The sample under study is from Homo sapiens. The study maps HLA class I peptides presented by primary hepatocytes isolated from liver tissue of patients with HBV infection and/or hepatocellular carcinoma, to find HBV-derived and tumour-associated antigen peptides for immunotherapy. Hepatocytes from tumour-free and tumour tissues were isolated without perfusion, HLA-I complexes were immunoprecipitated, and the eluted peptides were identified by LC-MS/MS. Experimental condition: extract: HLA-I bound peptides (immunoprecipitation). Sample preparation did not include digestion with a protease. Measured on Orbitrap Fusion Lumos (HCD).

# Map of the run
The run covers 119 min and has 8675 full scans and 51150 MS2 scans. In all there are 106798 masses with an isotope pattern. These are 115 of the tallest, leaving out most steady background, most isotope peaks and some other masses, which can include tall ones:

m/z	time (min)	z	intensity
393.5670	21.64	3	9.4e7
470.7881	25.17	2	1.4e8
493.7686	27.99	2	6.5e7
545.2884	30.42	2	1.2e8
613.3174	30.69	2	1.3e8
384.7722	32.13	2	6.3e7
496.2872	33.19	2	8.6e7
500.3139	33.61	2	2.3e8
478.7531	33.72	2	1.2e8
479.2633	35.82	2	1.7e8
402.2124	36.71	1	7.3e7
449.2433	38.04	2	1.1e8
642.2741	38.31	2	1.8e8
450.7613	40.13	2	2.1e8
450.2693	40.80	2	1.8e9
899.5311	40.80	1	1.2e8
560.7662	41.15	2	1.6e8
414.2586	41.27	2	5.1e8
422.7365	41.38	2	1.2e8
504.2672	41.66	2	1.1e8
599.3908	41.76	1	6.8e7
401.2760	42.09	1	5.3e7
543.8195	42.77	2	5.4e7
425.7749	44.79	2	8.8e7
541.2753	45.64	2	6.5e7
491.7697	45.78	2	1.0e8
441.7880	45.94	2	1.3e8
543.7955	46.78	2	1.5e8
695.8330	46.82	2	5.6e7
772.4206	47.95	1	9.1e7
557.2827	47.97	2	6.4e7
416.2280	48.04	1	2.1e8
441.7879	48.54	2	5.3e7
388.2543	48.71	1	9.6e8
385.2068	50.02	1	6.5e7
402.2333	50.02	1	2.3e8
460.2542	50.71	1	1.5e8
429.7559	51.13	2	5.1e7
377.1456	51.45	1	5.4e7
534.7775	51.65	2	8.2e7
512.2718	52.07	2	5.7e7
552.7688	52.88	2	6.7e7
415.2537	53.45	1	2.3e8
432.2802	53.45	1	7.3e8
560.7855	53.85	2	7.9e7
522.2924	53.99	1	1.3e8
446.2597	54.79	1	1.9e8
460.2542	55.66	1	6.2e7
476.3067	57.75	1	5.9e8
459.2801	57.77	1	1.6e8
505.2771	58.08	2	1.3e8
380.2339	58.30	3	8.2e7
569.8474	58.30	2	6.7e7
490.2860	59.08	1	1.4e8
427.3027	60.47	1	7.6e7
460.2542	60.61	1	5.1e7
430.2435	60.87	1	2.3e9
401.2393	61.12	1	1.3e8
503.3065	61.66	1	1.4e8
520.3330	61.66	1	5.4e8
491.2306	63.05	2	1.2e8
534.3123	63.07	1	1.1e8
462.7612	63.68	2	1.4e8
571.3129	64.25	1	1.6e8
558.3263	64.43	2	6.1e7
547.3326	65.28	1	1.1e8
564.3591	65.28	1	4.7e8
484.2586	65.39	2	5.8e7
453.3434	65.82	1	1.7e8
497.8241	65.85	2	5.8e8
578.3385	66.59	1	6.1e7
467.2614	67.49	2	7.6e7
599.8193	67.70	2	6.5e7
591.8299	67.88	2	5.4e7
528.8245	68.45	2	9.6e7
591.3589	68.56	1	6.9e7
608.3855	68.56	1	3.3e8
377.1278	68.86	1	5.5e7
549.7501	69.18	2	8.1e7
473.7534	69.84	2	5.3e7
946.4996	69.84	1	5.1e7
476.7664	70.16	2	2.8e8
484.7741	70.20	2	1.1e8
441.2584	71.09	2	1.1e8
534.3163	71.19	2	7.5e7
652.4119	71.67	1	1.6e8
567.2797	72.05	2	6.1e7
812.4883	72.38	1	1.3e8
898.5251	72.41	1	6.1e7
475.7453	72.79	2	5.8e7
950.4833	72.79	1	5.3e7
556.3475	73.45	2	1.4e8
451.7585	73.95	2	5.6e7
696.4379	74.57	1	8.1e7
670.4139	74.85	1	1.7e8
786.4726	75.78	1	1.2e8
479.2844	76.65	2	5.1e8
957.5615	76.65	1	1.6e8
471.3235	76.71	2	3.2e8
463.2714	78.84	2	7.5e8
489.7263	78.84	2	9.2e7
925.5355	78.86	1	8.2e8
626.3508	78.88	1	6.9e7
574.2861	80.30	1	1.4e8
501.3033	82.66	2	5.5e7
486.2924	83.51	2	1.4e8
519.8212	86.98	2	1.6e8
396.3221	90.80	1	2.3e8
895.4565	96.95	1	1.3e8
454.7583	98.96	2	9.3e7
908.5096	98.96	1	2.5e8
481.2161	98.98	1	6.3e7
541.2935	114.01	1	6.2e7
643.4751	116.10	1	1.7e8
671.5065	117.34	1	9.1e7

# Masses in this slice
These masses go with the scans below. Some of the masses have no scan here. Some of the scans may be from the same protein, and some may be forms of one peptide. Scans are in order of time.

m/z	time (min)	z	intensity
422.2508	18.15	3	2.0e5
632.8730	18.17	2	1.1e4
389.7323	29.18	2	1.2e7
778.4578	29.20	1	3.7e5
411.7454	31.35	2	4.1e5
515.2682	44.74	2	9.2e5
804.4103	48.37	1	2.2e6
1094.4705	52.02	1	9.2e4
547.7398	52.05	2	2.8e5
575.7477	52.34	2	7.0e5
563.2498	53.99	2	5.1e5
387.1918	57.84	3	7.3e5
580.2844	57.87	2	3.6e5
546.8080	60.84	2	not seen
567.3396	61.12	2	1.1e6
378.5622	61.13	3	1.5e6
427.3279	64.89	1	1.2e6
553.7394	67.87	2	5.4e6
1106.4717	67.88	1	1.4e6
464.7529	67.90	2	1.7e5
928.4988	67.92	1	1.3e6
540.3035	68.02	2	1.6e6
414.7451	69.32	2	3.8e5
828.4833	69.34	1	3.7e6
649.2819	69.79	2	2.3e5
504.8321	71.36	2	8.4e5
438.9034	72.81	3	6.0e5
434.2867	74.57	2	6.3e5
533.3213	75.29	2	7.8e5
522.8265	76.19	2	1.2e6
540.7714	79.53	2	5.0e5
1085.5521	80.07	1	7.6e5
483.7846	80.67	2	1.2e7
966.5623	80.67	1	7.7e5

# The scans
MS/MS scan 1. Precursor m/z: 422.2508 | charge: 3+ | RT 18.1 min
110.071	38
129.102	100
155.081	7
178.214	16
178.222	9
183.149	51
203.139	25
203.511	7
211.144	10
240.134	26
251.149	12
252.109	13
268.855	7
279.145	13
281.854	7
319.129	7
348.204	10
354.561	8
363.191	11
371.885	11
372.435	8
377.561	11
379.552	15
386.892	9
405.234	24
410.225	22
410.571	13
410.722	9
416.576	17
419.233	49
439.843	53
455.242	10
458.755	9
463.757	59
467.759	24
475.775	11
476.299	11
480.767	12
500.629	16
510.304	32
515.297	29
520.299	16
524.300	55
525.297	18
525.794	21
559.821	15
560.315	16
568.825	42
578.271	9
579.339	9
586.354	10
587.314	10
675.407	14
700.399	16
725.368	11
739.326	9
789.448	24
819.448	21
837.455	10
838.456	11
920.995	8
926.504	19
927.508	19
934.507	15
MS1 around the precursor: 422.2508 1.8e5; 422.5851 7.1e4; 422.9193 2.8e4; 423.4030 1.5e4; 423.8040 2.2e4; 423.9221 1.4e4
First choice: KPIHNSKEKIA
Conf.: firm
Peak annotations:
463.757,y8^2+
568.825,y10^2+
110.071,H immonium
203.139,y2
467.759,b8^2+
789.448,y7
927.508,y8 iso1
926.504,y8
416.576,p-NH3^3+
520.299,y9^2+
560.315,y10-NH3^2+
379.552,y10^3+
559.821,y10-H2O^2+
934.507,b8
675.407,y6
476.299,b4
455.242,y8-NH3^2+
348.204,int. PIH
458.755,b8-H2O^2+
579.339,b10-H2O^2+

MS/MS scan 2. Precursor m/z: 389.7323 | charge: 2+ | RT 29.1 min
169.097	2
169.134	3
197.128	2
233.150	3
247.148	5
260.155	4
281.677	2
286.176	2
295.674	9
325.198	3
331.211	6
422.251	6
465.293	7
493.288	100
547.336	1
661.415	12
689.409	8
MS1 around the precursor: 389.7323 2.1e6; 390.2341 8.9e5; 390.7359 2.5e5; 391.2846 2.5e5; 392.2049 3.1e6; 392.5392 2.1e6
First choice: APRPAPVA
Conf.: firm
Peak annotations:
493.288,b5
661.415,a7
295.674,b6^2+
689.409,b7
465.293,a5
422.251,b4
247.148,b5^2+
169.134,int. PV-CO
325.198,b3
286.176,y3
197.128,int. PV
169.097,b2

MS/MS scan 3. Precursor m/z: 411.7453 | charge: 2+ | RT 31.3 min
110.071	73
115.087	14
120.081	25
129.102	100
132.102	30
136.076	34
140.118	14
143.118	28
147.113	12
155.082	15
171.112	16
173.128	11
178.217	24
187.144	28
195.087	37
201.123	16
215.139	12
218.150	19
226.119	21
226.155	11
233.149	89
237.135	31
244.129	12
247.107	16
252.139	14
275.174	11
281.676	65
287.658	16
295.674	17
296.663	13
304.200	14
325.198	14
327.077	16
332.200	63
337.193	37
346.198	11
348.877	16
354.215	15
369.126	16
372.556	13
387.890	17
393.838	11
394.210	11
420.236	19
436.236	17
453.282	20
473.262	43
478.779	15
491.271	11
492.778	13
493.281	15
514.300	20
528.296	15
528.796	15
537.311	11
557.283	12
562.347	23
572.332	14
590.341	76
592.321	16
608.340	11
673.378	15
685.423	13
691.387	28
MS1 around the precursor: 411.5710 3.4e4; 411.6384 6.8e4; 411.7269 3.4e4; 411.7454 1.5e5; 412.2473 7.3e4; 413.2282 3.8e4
First choice: HGPKAVTI
Conf.: good
Peak annotations:
233.149,y2
590.341,b6
110.071,H immonium
473.262,b5-H2O
195.087,b2
337.193,b7-H2O^2+
237.135,b5-H2O^2+
132.102,y1
691.387,b7
562.347,a6
420.236,b4
295.674,b6^2+
354.215,int. GPKA
673.378,b7-H2O
572.332,b6-H2O
685.423,y7
215.139,y2-H2O
346.198,b7^2+
491.271,b5

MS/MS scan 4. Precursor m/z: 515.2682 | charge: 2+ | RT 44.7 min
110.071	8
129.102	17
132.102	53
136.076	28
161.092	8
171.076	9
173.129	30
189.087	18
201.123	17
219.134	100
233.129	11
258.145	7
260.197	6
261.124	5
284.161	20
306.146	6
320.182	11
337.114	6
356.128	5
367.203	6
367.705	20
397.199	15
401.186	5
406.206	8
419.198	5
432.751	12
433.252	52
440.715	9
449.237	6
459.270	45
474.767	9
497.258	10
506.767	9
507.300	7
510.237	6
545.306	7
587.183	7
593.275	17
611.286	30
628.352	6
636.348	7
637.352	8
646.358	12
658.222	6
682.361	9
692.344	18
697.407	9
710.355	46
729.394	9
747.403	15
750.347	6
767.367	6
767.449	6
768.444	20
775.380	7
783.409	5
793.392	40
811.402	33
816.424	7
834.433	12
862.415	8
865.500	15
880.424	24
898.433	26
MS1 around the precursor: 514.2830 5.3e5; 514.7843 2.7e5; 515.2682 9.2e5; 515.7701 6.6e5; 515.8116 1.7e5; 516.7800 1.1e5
First choice: KYM[+15.9949]ATVTSI
Conf.: firm
Peak annotations:
219.134,y2
132.102,y1
710.355,b6
793.392,b7-H2O
811.402,b7
611.286,b5
136.076,Y immonium
898.433,b8
880.424,b8-H2O
692.344,b6-H2O
189.087,int. TS
201.123,y2-H2O
593.275,b5-H2O
397.199,b7-H2O^2+
747.403,b7-CH4SO
834.433,b8-CH4SO
646.358,b6-CH4SO
320.182,y3
171.076,int. TS-H2O
440.715,b8-H2O^2+
682.361,a6
406.206,b7^2+
161.092,int. TS-CO
510.237,b4
306.146,b5^2+
419.198,int. M[+15.9949]ATV
783.409,a7

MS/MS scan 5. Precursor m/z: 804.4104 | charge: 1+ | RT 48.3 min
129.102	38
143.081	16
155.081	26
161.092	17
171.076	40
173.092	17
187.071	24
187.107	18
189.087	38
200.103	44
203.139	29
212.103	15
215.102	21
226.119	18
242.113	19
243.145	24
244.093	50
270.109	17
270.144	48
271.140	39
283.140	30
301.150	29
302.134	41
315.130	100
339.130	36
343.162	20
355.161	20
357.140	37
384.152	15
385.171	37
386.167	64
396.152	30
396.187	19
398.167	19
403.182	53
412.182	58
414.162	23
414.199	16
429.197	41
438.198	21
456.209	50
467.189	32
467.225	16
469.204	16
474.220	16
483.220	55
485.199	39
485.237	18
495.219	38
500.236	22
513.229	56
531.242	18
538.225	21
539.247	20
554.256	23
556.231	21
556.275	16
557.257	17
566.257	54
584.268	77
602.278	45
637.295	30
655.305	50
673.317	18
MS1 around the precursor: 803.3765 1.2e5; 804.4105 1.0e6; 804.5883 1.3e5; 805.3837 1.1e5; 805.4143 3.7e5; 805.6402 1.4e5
First choice: TSVDAGAAL
Conf.: firm
Peak annotations:
315.130,int. DAGA
584.268,b7-H2O
513.229,b6-H2O
403.182,b4
655.305,b8-H2O
244.093,int. DAG
456.209,b5-H2O
602.278,b7
200.103,int. AGA
302.134,int. SVD
271.140,int. AGAA
189.087,b2
385.171,b4-H2O
203.139,y2
343.162,int. VDAG
673.317,b8
531.242,b6
161.092,a2
474.220,b5

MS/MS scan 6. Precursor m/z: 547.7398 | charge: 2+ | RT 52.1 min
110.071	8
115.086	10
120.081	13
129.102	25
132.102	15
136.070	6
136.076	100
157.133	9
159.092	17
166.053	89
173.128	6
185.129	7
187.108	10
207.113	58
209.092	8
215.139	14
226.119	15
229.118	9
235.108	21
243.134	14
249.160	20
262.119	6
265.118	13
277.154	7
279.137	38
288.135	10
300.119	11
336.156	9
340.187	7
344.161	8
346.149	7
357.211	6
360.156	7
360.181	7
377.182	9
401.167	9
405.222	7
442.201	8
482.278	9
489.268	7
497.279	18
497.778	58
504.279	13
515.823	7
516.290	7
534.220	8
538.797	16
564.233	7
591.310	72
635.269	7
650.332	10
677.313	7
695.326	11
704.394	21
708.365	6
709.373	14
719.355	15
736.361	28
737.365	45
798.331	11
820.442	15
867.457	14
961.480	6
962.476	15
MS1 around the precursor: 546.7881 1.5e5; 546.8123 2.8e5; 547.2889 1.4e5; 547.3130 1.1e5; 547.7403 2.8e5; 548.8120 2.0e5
First choice: AYTSETYLM[+15.9949]
Conf.: firm
Peak annotations:
136.076,Y immonium
166.053,y1
207.113,a2
279.137,y2
235.108,b2
215.139,y2-CH4SO
695.326,y6-CH4SO
798.331,b7-H2O
336.156,b3
534.220,b5-H2O
442.201,y3
635.269,b6-H2O
Apparently also in the isolation window: EPYLSSREI (2+), giving y1 132.102, y4 504.279, y5 591.310, b6 677.313, y6 704.394, y7 867.457

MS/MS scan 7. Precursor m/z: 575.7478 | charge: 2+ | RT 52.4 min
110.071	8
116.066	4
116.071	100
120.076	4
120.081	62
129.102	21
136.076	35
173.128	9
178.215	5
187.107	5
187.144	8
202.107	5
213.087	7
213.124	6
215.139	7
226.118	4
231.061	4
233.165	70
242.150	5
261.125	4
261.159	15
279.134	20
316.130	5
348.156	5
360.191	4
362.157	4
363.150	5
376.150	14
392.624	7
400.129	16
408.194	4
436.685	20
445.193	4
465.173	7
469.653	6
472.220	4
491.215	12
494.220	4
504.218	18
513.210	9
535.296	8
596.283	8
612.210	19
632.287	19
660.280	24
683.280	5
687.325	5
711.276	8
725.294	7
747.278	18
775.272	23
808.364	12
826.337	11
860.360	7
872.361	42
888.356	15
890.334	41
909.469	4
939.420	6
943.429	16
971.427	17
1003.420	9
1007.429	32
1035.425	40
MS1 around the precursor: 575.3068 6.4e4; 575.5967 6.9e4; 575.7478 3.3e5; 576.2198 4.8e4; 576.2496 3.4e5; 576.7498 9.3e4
First choice: FLM[+15.9949]DHPDYP
Conf.: firm
Peak annotations:
116.071,y1
233.165,a2
120.081,F immonium
872.361,b7
890.334,y7
1035.425,b8
136.076,Y immonium
1007.429,a8
660.280,b5
279.134,y2
436.685,b7^2+
632.287,a5
971.427,b8-CH4SO
400.129,int. M[+15.9949]DH
261.159,b2
376.150,y3-H2O
808.364,b7-CH4SO
491.215,y4
826.337,y7-CH4SO
513.210,int. LM[+15.9949]DH
1003.420,y8
110.071,H immonium
596.283,b5-CH4SO
725.294,y6-H2O
213.087,int. PD
465.173,int. DHPD
939.420,y8-CH4SO
363.150,y6-H2O^2+
408.194,b3
261.125,y2-H2O

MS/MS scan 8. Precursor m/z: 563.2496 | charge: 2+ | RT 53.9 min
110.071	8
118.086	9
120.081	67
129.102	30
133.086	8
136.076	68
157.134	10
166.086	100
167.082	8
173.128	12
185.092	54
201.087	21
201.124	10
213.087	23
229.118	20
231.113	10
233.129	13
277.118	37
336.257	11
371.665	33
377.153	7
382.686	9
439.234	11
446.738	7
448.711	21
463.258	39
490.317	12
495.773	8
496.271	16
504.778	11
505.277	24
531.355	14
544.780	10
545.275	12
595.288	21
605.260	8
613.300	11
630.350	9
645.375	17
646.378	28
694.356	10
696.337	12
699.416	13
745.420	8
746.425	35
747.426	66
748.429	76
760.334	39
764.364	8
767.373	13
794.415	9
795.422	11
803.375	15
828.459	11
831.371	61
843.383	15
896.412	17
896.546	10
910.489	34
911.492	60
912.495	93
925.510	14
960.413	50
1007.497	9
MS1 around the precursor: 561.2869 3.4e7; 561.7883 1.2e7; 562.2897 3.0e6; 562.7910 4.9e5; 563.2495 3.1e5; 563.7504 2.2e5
First choice: KYFSSM[+15.9949]AEF
Conf.: firm
Peak annotations:
166.086,y1
136.076,Y immonium
120.081,F immonium
831.371,b7
960.413,b8
760.334,b6
277.118,y2-H2O
371.665,b6-H2O^2+
595.288,b5-H2O
896.412,b8-CH4SO
803.375,a7
767.373,b7-CH4SO
696.337,b6-CH4SO
439.234,b3
613.300,b5

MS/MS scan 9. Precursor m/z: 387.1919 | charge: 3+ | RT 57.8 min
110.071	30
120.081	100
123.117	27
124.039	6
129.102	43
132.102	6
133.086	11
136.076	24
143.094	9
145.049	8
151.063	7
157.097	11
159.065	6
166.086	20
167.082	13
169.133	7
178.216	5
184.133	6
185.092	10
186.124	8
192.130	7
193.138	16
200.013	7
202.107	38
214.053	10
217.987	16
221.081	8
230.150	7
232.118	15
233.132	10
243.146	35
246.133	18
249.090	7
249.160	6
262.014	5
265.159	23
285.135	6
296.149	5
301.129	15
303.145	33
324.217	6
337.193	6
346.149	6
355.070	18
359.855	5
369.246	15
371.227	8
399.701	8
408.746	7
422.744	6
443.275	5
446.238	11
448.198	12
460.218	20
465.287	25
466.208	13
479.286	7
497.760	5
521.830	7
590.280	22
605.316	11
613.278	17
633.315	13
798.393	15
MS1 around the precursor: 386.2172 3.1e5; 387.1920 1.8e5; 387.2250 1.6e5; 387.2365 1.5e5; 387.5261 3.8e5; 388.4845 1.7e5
First choice: TM[+15.9949]LGKFYHF
Conf.: firm
Peak annotations:
120.081,F immonium
303.145,y2
110.071,H immonium
136.076,Y immonium
166.086,y1
613.278,y4
798.393,y6
466.208,y3
448.198,y3-H2O
185.092,b2-CH4SO
399.701,y6^2+
249.090,b2
285.135,y2-H2O

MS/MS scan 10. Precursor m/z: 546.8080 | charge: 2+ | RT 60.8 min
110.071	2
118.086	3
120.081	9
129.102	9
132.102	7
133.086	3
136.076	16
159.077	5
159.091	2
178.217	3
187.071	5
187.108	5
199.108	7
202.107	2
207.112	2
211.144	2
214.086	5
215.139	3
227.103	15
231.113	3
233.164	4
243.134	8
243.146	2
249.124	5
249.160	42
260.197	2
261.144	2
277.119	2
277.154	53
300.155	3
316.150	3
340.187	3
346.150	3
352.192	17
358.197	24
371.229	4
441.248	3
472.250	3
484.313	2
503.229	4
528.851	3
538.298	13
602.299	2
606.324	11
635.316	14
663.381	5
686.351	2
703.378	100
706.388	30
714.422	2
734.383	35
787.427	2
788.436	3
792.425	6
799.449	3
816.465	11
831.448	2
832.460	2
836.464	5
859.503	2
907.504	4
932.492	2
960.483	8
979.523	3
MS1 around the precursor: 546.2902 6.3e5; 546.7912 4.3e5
First choice: IYIPPTNKF
Conf.: firm
Peak annotations:
703.378,y6
277.154,b2
249.160,a2
352.192,y6^2+
136.076,Y immonium
538.298,p-NH3^2+
606.324,y5
816.465,y7
120.081,F immonium
199.108,int. PT
979.523,y8
441.248,int. PTNK
686.351,y6-NH3
211.144,int. IP
243.146,int. NK
Apparently also in the isolation window: DALEFQQKL (2+), giving y1 132.102, b2 187.071, y2 260.197, b3 300.155, y5 663.381, y6 792.425, b8 960.483

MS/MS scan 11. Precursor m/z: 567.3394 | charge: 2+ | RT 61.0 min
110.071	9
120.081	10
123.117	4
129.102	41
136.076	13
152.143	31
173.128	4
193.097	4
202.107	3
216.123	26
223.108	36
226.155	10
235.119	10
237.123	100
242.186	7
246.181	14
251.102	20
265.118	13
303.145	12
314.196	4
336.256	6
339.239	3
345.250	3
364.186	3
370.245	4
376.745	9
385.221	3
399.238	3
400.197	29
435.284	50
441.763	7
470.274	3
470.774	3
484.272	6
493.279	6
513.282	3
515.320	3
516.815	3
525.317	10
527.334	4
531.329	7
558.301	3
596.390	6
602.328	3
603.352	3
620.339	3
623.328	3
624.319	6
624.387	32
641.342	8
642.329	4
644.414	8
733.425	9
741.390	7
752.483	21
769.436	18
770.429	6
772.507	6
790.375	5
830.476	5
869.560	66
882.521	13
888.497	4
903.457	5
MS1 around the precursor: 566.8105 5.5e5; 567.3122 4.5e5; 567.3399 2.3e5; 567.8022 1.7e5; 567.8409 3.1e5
First choice: TYPKIWVKV
Conf.: firm
Peak annotations:
237.123,a2
869.560,y7
435.284,y7^2+
624.387,int. PKIWV
752.483,int. PKIWVK
246.181,y2
136.076,Y immonium
265.118,b2
525.317,int. PKIW
644.414,y5
531.329,y4
772.507,y6
314.196,y5-NH3^2+
888.497,b7
527.334,int. KIWV
345.250,y3
603.352,b5
516.815,y8^2+
339.239,int. PKI
399.238,int. IWV

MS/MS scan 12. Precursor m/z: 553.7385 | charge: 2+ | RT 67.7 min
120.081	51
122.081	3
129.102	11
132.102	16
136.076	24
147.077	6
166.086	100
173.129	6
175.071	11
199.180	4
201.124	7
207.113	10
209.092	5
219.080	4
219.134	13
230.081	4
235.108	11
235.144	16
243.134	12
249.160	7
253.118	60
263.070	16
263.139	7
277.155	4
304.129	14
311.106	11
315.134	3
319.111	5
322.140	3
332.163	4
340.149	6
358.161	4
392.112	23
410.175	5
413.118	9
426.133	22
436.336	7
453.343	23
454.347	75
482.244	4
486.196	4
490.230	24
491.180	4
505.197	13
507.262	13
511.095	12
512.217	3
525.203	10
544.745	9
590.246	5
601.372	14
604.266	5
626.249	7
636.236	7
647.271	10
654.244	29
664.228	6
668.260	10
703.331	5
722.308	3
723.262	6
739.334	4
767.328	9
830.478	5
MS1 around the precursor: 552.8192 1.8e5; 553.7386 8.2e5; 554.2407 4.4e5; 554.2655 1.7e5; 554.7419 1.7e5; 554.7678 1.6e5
First choice: VYM[+15.9949]DELSSF
Conf.: firm
Peak annotations:
166.086,y1
253.118,y2
120.081,F immonium
654.244,b5
136.076,Y immonium
392.112,int. M[+15.9949]DE
426.133,int. YM[+15.9949]D
235.144,a2
263.070,int. M[+15.9949]D
505.197,int. M[+15.9949]DEL
243.134,int. EL
311.106,int. YM[+15.9949]
175.071,int. SS
235.108,y2-H2O
525.203,b4
767.328,b6
263.139,b2
636.236,b5-H2O
201.124,int. LS
626.249,a5
340.149,y3
147.077,int. SS-CO
173.129,int. LS-CO
410.175,b3
590.246,b5-CH4SO
703.331,b6-CH4SO
358.161,int. DEL
739.334,a6
322.140,y3-H2O

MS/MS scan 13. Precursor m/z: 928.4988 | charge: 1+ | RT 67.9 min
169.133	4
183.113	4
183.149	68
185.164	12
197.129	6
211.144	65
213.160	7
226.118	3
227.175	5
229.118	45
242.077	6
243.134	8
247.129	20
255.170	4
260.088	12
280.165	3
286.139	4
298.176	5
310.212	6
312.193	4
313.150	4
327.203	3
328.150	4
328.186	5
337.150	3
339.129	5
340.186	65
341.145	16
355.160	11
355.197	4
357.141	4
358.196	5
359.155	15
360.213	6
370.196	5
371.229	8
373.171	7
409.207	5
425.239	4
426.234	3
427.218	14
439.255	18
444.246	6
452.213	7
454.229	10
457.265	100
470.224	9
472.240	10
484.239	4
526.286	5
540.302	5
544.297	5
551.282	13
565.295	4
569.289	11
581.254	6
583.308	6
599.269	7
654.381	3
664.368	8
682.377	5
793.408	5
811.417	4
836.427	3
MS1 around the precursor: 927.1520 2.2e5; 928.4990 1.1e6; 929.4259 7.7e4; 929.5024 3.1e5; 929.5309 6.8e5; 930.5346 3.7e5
First choice: VLDGSPIEV
Conf.: firm
Peak annotations:
457.265,y4
340.186,int. PIE
229.118,y2-H2O
247.129,y2
439.255,y4-H2O
427.218,int. SPIE
551.282,b6-H2O
185.164,a2
260.088,int. DGS
569.289,b6
472.240,b5
454.229,b5-H2O
664.368,b7-H2O
213.160,b2
373.171,int. LDGS
242.077,int. DGS-H2O
583.308,y6-H2O
444.246,a5
360.213,y3
544.297,y5
682.377,b7
298.176,int. SPI
526.286,y5-H2O
328.186,b3
793.408,b8-H2O
355.197,int. GSPI
357.141,int. DGSP
286.139,int. LDG
811.417,b8
280.165,int. SPI-H2O
654.381,a7

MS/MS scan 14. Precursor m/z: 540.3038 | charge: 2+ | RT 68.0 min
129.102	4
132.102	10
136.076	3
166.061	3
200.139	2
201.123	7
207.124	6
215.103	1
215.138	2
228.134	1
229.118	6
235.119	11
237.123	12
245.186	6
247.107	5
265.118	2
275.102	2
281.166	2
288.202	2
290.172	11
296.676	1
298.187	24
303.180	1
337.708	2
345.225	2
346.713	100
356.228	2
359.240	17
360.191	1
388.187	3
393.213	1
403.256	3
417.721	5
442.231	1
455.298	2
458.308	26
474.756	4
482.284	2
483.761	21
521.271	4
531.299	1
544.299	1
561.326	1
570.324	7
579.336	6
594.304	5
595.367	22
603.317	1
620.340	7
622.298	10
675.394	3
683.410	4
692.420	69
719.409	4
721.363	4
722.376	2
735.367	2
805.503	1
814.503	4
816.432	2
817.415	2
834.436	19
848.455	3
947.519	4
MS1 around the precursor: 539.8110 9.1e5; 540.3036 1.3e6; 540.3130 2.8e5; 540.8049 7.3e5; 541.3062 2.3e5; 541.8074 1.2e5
First choice: [-17.0265]-QYLPHVARL
Conf.: firm
Peak annotations:
346.713,y6^2+
692.420,y6
458.308,y4
298.187,y5^2+
595.367,y5
359.240,y3
235.119,int. PH
622.298,b5
132.102,y1
207.124,int. PH-CO
594.304,a5
247.107,a2
721.363,b6
474.756,b8^2+
403.256,y7^2+
136.076,Y immonium
388.187,b3
675.394,y6-NH3
275.102,b2
288.202,y2
531.299,p-H2O^2+
561.326,int. PHVAR
805.503,y7
360.191,a3
Apparently also in the isolation window: TYKQVVDLI (2+), giving y2 245.186, b2 265.118, b3 393.213, b4 521.271, b5 620.340, b6 719.409, y7 814.503, b7 834.436, b8 947.519

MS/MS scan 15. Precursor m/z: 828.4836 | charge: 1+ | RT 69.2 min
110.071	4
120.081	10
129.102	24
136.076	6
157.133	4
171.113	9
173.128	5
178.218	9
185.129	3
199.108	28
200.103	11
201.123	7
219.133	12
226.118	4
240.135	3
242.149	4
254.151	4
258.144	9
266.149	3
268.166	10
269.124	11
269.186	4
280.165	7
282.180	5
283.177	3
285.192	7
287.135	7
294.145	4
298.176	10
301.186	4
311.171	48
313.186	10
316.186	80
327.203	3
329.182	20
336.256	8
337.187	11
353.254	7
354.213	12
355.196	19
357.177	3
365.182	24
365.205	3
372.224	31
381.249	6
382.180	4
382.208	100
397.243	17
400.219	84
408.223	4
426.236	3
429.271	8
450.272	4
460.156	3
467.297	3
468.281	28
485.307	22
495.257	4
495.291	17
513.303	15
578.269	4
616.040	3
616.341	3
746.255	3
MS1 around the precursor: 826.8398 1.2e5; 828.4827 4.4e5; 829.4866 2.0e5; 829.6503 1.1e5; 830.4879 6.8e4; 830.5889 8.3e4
First choice: SLGAAIPTV
Conf.: good
Peak annotations:
382.208,b5-H2O
400.219,b5
316.186,y3
311.171,b4-H2O
372.224,a5
199.108,int. PT
485.307,a6
329.182,b4
495.291,b6-H2O
513.303,b6
219.133,y2
200.103,int. GAA
313.186,int. LGAA
298.176,y3-H2O
258.144,b3
171.113,int. LG
429.271,y4
201.123,b2
173.128,a2
282.180,int. AIP
242.149,int. LGA
301.186,a4
157.133,int. AI-CO
185.129,int. AI

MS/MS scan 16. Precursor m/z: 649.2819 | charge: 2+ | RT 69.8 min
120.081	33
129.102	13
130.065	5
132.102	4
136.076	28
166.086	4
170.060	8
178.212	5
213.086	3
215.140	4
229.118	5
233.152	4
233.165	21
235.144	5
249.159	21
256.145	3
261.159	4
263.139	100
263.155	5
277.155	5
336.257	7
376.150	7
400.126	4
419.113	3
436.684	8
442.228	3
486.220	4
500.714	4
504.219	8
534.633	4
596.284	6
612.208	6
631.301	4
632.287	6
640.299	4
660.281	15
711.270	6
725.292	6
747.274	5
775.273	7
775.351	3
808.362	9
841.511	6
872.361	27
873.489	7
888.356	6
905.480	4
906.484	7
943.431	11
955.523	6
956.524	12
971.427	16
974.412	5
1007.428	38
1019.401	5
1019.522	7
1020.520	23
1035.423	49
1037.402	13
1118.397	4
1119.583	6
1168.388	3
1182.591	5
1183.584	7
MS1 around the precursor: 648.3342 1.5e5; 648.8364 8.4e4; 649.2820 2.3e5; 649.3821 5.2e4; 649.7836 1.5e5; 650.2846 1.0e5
Compared with scan 7, the neutral mass is about 147.07 Da heavier. The peaks in common include scan 7's b2, b5, b7, b7^2+ and b8. Moved by the same mass: scan 7's y1 to 263.139 (y2 here), y7 to 1037.402 (y8 here).
First choice: FLM[+15.9949]DHPDYPF
Conf.: firm
Peak annotations:
263.139,y2
1035.423,b8
1007.428,a8
120.081,F immonium
136.076,Y immonium
872.361,b7
233.165,a2
971.427,b8-CH4SO
660.281,b5
1037.402,y8
808.362,b7-CH4SO
436.684,b7^2+
376.150,int. PDY
596.284,b5-CH4SO
632.287,a5
1019.401,y8-H2O
261.159,b2
166.086,y1
400.126,int. M[+15.9949]DH
213.086,int. PD

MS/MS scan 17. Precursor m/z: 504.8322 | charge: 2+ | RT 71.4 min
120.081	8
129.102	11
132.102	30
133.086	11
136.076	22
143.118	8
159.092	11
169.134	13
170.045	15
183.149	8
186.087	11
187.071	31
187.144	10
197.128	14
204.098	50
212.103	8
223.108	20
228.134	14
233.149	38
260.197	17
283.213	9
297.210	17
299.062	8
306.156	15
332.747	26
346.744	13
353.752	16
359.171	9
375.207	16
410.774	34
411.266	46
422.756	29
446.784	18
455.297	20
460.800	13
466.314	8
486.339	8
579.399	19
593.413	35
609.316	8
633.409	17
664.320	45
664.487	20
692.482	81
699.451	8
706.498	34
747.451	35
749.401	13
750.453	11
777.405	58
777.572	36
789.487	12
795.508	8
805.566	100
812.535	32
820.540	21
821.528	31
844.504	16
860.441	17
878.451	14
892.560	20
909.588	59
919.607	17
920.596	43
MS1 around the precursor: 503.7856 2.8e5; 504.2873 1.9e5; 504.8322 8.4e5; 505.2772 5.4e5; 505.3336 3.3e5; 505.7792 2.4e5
First choice: VPIRLIINA
Conf.: firm
Peak annotations:
805.566,b7
692.482,b6
909.588,y8
204.098,y2
777.572,a7
593.413,int. PIRLI
706.498,int. PIRLII
812.535,y7
187.071,y2-NH3
892.560,y8-NH3
664.487,a6
455.297,y8^2+
579.399,b5
446.784,y8-NH3^2+
919.607,b8
197.128,b2
346.744,b6^2+
169.134,a2
186.087,y2-H2O
466.314,b4
795.508,y7-NH3
699.451,y6

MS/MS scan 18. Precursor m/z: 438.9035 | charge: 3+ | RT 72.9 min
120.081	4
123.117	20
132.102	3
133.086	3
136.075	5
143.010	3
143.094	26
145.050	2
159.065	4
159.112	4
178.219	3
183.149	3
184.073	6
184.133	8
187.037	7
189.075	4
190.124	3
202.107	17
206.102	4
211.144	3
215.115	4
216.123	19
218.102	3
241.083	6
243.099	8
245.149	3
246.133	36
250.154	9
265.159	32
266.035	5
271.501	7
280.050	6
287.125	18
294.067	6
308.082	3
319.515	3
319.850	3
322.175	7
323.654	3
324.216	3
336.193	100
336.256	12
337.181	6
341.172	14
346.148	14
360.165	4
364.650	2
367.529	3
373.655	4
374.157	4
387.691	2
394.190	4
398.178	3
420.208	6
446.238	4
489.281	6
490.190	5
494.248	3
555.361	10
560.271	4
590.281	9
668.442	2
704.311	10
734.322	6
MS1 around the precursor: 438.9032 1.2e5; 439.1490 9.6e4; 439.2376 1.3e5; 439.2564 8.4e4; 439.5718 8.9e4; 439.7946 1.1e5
First choice: not identified

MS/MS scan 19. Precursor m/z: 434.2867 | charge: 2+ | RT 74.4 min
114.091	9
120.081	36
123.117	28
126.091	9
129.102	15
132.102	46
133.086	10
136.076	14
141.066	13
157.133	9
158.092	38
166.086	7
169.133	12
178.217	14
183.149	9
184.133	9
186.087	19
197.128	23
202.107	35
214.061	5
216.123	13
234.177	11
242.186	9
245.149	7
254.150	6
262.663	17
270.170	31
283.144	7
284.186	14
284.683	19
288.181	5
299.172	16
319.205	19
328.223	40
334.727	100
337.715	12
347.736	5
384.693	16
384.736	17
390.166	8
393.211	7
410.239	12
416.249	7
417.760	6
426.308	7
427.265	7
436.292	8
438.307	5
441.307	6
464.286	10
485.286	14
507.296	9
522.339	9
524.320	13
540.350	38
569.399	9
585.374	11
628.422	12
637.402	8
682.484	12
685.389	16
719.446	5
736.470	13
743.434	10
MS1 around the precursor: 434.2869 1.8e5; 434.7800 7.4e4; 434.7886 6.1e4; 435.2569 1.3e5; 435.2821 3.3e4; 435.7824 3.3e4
First choice: NALKLPVL
Conf.: firm
Peak annotations:
132.102,y1
328.223,y3
540.350,b5
158.092,a2
186.087,b2
319.205,b6^2+
299.172,b3
736.470,b7
682.484,y6
410.239,b4-NH3
569.399,y5
522.339,b5-H2O
114.091,y1-H2O
637.402,b6
427.265,b4
426.308,int. ALKL
441.307,y4
438.307,int. KLPV
719.446,b7-NH3

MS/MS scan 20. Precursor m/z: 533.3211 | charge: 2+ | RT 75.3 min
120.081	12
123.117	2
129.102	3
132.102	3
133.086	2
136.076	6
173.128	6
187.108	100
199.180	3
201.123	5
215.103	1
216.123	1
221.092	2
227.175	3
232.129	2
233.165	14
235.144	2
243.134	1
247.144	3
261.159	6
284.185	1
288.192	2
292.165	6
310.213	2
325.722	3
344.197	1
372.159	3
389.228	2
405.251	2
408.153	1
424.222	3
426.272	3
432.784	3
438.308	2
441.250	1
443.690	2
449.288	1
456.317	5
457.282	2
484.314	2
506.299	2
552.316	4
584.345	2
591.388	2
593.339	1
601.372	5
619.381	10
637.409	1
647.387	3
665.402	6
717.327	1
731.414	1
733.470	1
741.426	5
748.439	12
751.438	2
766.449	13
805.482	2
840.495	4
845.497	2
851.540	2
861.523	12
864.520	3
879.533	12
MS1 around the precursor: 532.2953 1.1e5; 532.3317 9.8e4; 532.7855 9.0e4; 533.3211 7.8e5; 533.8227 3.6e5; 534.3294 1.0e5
First choice: FLYKITIPA
Conf.: firm
Peak annotations:
187.108,y2
233.165,a2
766.449,b6
879.533,b7
748.439,b6-H2O
120.081,F immonium
861.523,b7-H2O
261.159,b2
136.076,Y immonium
665.402,b5
292.165,int. YK
456.317,int. KITI
552.316,b4
647.387,b5-H2O
424.222,b3
805.482,y7
851.540,a7
506.299,int. YKIT
405.251,int. LYK
637.409,a5

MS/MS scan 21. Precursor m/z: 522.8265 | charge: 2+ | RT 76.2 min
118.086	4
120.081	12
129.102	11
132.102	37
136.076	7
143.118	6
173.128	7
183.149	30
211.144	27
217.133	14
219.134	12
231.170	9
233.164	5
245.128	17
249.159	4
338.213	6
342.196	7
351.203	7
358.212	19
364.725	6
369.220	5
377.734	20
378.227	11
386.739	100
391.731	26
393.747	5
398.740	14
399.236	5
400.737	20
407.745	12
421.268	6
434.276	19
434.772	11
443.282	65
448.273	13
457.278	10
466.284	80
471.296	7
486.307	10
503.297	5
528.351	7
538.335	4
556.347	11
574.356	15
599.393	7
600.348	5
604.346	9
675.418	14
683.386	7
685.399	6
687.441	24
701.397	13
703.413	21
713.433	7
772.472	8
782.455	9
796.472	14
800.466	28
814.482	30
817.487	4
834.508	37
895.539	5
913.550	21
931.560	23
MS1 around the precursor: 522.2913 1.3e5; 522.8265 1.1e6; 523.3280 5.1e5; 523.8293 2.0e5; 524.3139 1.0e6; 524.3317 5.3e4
First choice: LPFLKNTVI
Conf.: firm
Peak annotations:
466.284,y8^2+
132.102,y1
834.508,y7
183.149,a2
814.482,b7
211.144,b2
687.441,y6
931.560,y8
913.550,b8
358.212,b3
245.128,int. PF
574.356,y5
796.472,b7-H2O
398.740,b7-H2O^2+
217.133,int. PF-CO
448.273,b8-H2O^2+
701.397,int. PFLKNT
120.081,F immonium
407.745,b7^2+
556.347,y5-H2O
457.278,b8^2+
486.307,int. PFLK
231.170,y2
713.433,b6
471.296,b4
599.393,b5
895.539,b8-H2O
600.348,int. PFLKN
503.297,int. FLKN
399.236,b7-NH3^2+
817.487,y7-NH3

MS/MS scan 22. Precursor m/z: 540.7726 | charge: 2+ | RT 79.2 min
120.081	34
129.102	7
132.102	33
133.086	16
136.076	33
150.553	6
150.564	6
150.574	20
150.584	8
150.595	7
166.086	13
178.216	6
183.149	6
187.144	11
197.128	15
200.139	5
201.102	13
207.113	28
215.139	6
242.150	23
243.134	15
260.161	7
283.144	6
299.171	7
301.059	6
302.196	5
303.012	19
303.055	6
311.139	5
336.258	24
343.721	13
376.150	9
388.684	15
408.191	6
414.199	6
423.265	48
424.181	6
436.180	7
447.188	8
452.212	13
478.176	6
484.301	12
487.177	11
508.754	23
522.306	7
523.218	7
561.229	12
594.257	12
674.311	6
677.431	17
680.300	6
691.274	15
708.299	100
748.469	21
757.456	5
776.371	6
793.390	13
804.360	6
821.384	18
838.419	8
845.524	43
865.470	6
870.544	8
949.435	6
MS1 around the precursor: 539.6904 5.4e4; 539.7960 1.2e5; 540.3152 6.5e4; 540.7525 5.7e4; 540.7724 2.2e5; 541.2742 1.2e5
First choice: FPYDANIQI
Conf.: firm
Peak annotations:
708.299,b6
120.081,F immonium
132.102,y1
136.076,Y immonium
242.150,y2-H2O
821.384,b7
243.134,y2-NH3
691.274,b6-NH3
793.390,a7
561.229,int. PYDAN
594.257,b5
376.150,int. PYD
447.188,int. PYDA
299.171,int. ANI
260.161,y2
523.218,b4
680.300,a6
414.199,int. DANI
949.435,b8
804.360,b7-NH3
674.311,int. PYDANI
408.191,b3

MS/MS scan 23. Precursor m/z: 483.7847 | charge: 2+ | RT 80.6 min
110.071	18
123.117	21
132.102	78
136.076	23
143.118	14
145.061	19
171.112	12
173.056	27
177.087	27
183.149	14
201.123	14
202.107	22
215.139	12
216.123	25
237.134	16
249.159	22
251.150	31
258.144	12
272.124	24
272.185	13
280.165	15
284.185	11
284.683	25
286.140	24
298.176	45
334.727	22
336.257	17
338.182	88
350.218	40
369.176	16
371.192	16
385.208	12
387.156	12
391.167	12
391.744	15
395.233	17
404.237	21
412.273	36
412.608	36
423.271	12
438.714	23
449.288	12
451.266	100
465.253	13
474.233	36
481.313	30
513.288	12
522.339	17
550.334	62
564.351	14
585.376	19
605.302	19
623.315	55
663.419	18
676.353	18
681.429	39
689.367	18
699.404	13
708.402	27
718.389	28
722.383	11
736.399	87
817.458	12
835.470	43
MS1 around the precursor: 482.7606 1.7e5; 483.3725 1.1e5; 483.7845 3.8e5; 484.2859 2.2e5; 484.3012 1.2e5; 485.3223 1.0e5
First choice: DGLTVHLVI
Conf.: firm
Peak annotations:
451.266,int. LTVH
338.182,int. TVH
736.399,b7
132.102,y1
623.315,b6
835.470,b8
350.218,int. VHL
681.429,y6
481.313,y4
718.389,b7-H2O
173.056,b2
708.402,a7
286.140,b3
605.302,b6-H2O
145.061,a2
110.071,H immonium
663.419,y6-H2O
369.176,b4-H2O
449.288,int. VHLV
258.144,a3
817.458,b8-H2O

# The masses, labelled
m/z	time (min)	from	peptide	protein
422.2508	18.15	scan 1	KPIHNSKEKIA	SRFBP1
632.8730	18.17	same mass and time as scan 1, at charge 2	KPIHNSKEKIA	SRFBP1
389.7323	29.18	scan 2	APRPAPVA	CHCHD2 (or a close relative)
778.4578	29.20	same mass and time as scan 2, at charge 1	APRPAPVA	CHCHD2 (or a close relative)
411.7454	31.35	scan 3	HGPKAVTI	SRFBP1
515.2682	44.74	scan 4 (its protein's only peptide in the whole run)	KYM[+15.9949]ATVTSI	PTPRB (rests on one peptide)
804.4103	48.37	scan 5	TSVDAGAAL	MPEG1
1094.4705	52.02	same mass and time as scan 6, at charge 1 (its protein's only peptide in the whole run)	AYTSETYLM[+15.9949]	ZNF384 (or a close relative) (rests on one peptide)
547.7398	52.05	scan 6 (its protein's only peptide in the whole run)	AYTSETYLM[+15.9949]	ZNF384 (or a close relative) (rests on one peptide)
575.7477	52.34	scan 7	FLM[+15.9949]DHPDYP	AKR1C4
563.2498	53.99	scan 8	KYFSSM[+15.9949]AEF	PRPF31
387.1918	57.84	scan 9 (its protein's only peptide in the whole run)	TM[+15.9949]LGKFYHF	IFT122 (rests on one peptide)
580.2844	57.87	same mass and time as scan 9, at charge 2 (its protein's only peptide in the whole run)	TM[+15.9949]LGKFYHF	IFT122 (rests on one peptide)
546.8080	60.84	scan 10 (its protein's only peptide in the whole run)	IYIPPTNKF	ITIH2 (rests on one peptide)
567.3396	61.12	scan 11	TYPKIWVKV	CFB
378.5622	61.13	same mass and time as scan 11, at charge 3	TYPKIWVKV	CFB
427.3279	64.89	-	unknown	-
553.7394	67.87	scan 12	VYM[+15.9949]DELSSF	FMO3
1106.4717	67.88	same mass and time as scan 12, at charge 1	VYM[+15.9949]DELSSF	FMO3
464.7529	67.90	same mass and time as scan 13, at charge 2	VLDGSPIEV	A1CF
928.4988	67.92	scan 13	VLDGSPIEV	A1CF
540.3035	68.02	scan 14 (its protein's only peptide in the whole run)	[-17.0265]-QYLPHVARL	SURF4 (rests on one peptide)
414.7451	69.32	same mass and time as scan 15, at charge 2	SLGAAIPTV	FMO3
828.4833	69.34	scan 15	SLGAAIPTV	FMO3
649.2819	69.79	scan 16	FLM[+15.9949]DHPDYPF	AKR1C4
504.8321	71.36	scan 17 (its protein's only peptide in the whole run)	VPIRLIINA	CEP192 (rests on one peptide)
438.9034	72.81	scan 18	unknown	-
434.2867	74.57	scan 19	NALKLPVL	MPEG1
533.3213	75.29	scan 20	FLYKITIPA	A1CF
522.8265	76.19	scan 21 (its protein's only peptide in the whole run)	LPFLKNTVI	UNC50 (rests on one peptide)
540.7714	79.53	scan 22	FPYDANIQI	VPS13C
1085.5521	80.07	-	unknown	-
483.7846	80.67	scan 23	DGLTVHLVI	UBQLN4 (or a close relative)
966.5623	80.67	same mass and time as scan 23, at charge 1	DGLTVHLVI	UBQLN4 (or a close relative)

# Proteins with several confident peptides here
- Scans 1 and 3: 2 peptides of Serum response factor-binding protein 1 (SRFBP1, Q8NEF9). These scans cover residues 179-189 and 193-200 of its 429 residues.
- Scans 5 and 19: 2 peptides of Macrophage-expressed gene 1 protein (MPEG1, Q2M385). These scans cover residues 36-43 and 207-215 of its 716 residues.
- Scans 7 and 16: 2 peptides of Aldo-keto reductase family 1 member C4 (AKR1C4, P17516). These scans cover residues 310-319 of its 323 residues.
- Scans 12 and 15: 2 peptides of Flavin-containing monooxygenase 3 (FMO3, P31513). These scans cover residues 374-382 and 432-440 of its 532 residues.
- Scans 13 and 20: 2 peptides of APOBEC1 complementation factor (A1CF, Q9NQ94). These scans cover residues 290-298 and 479-487 of its 594 residues.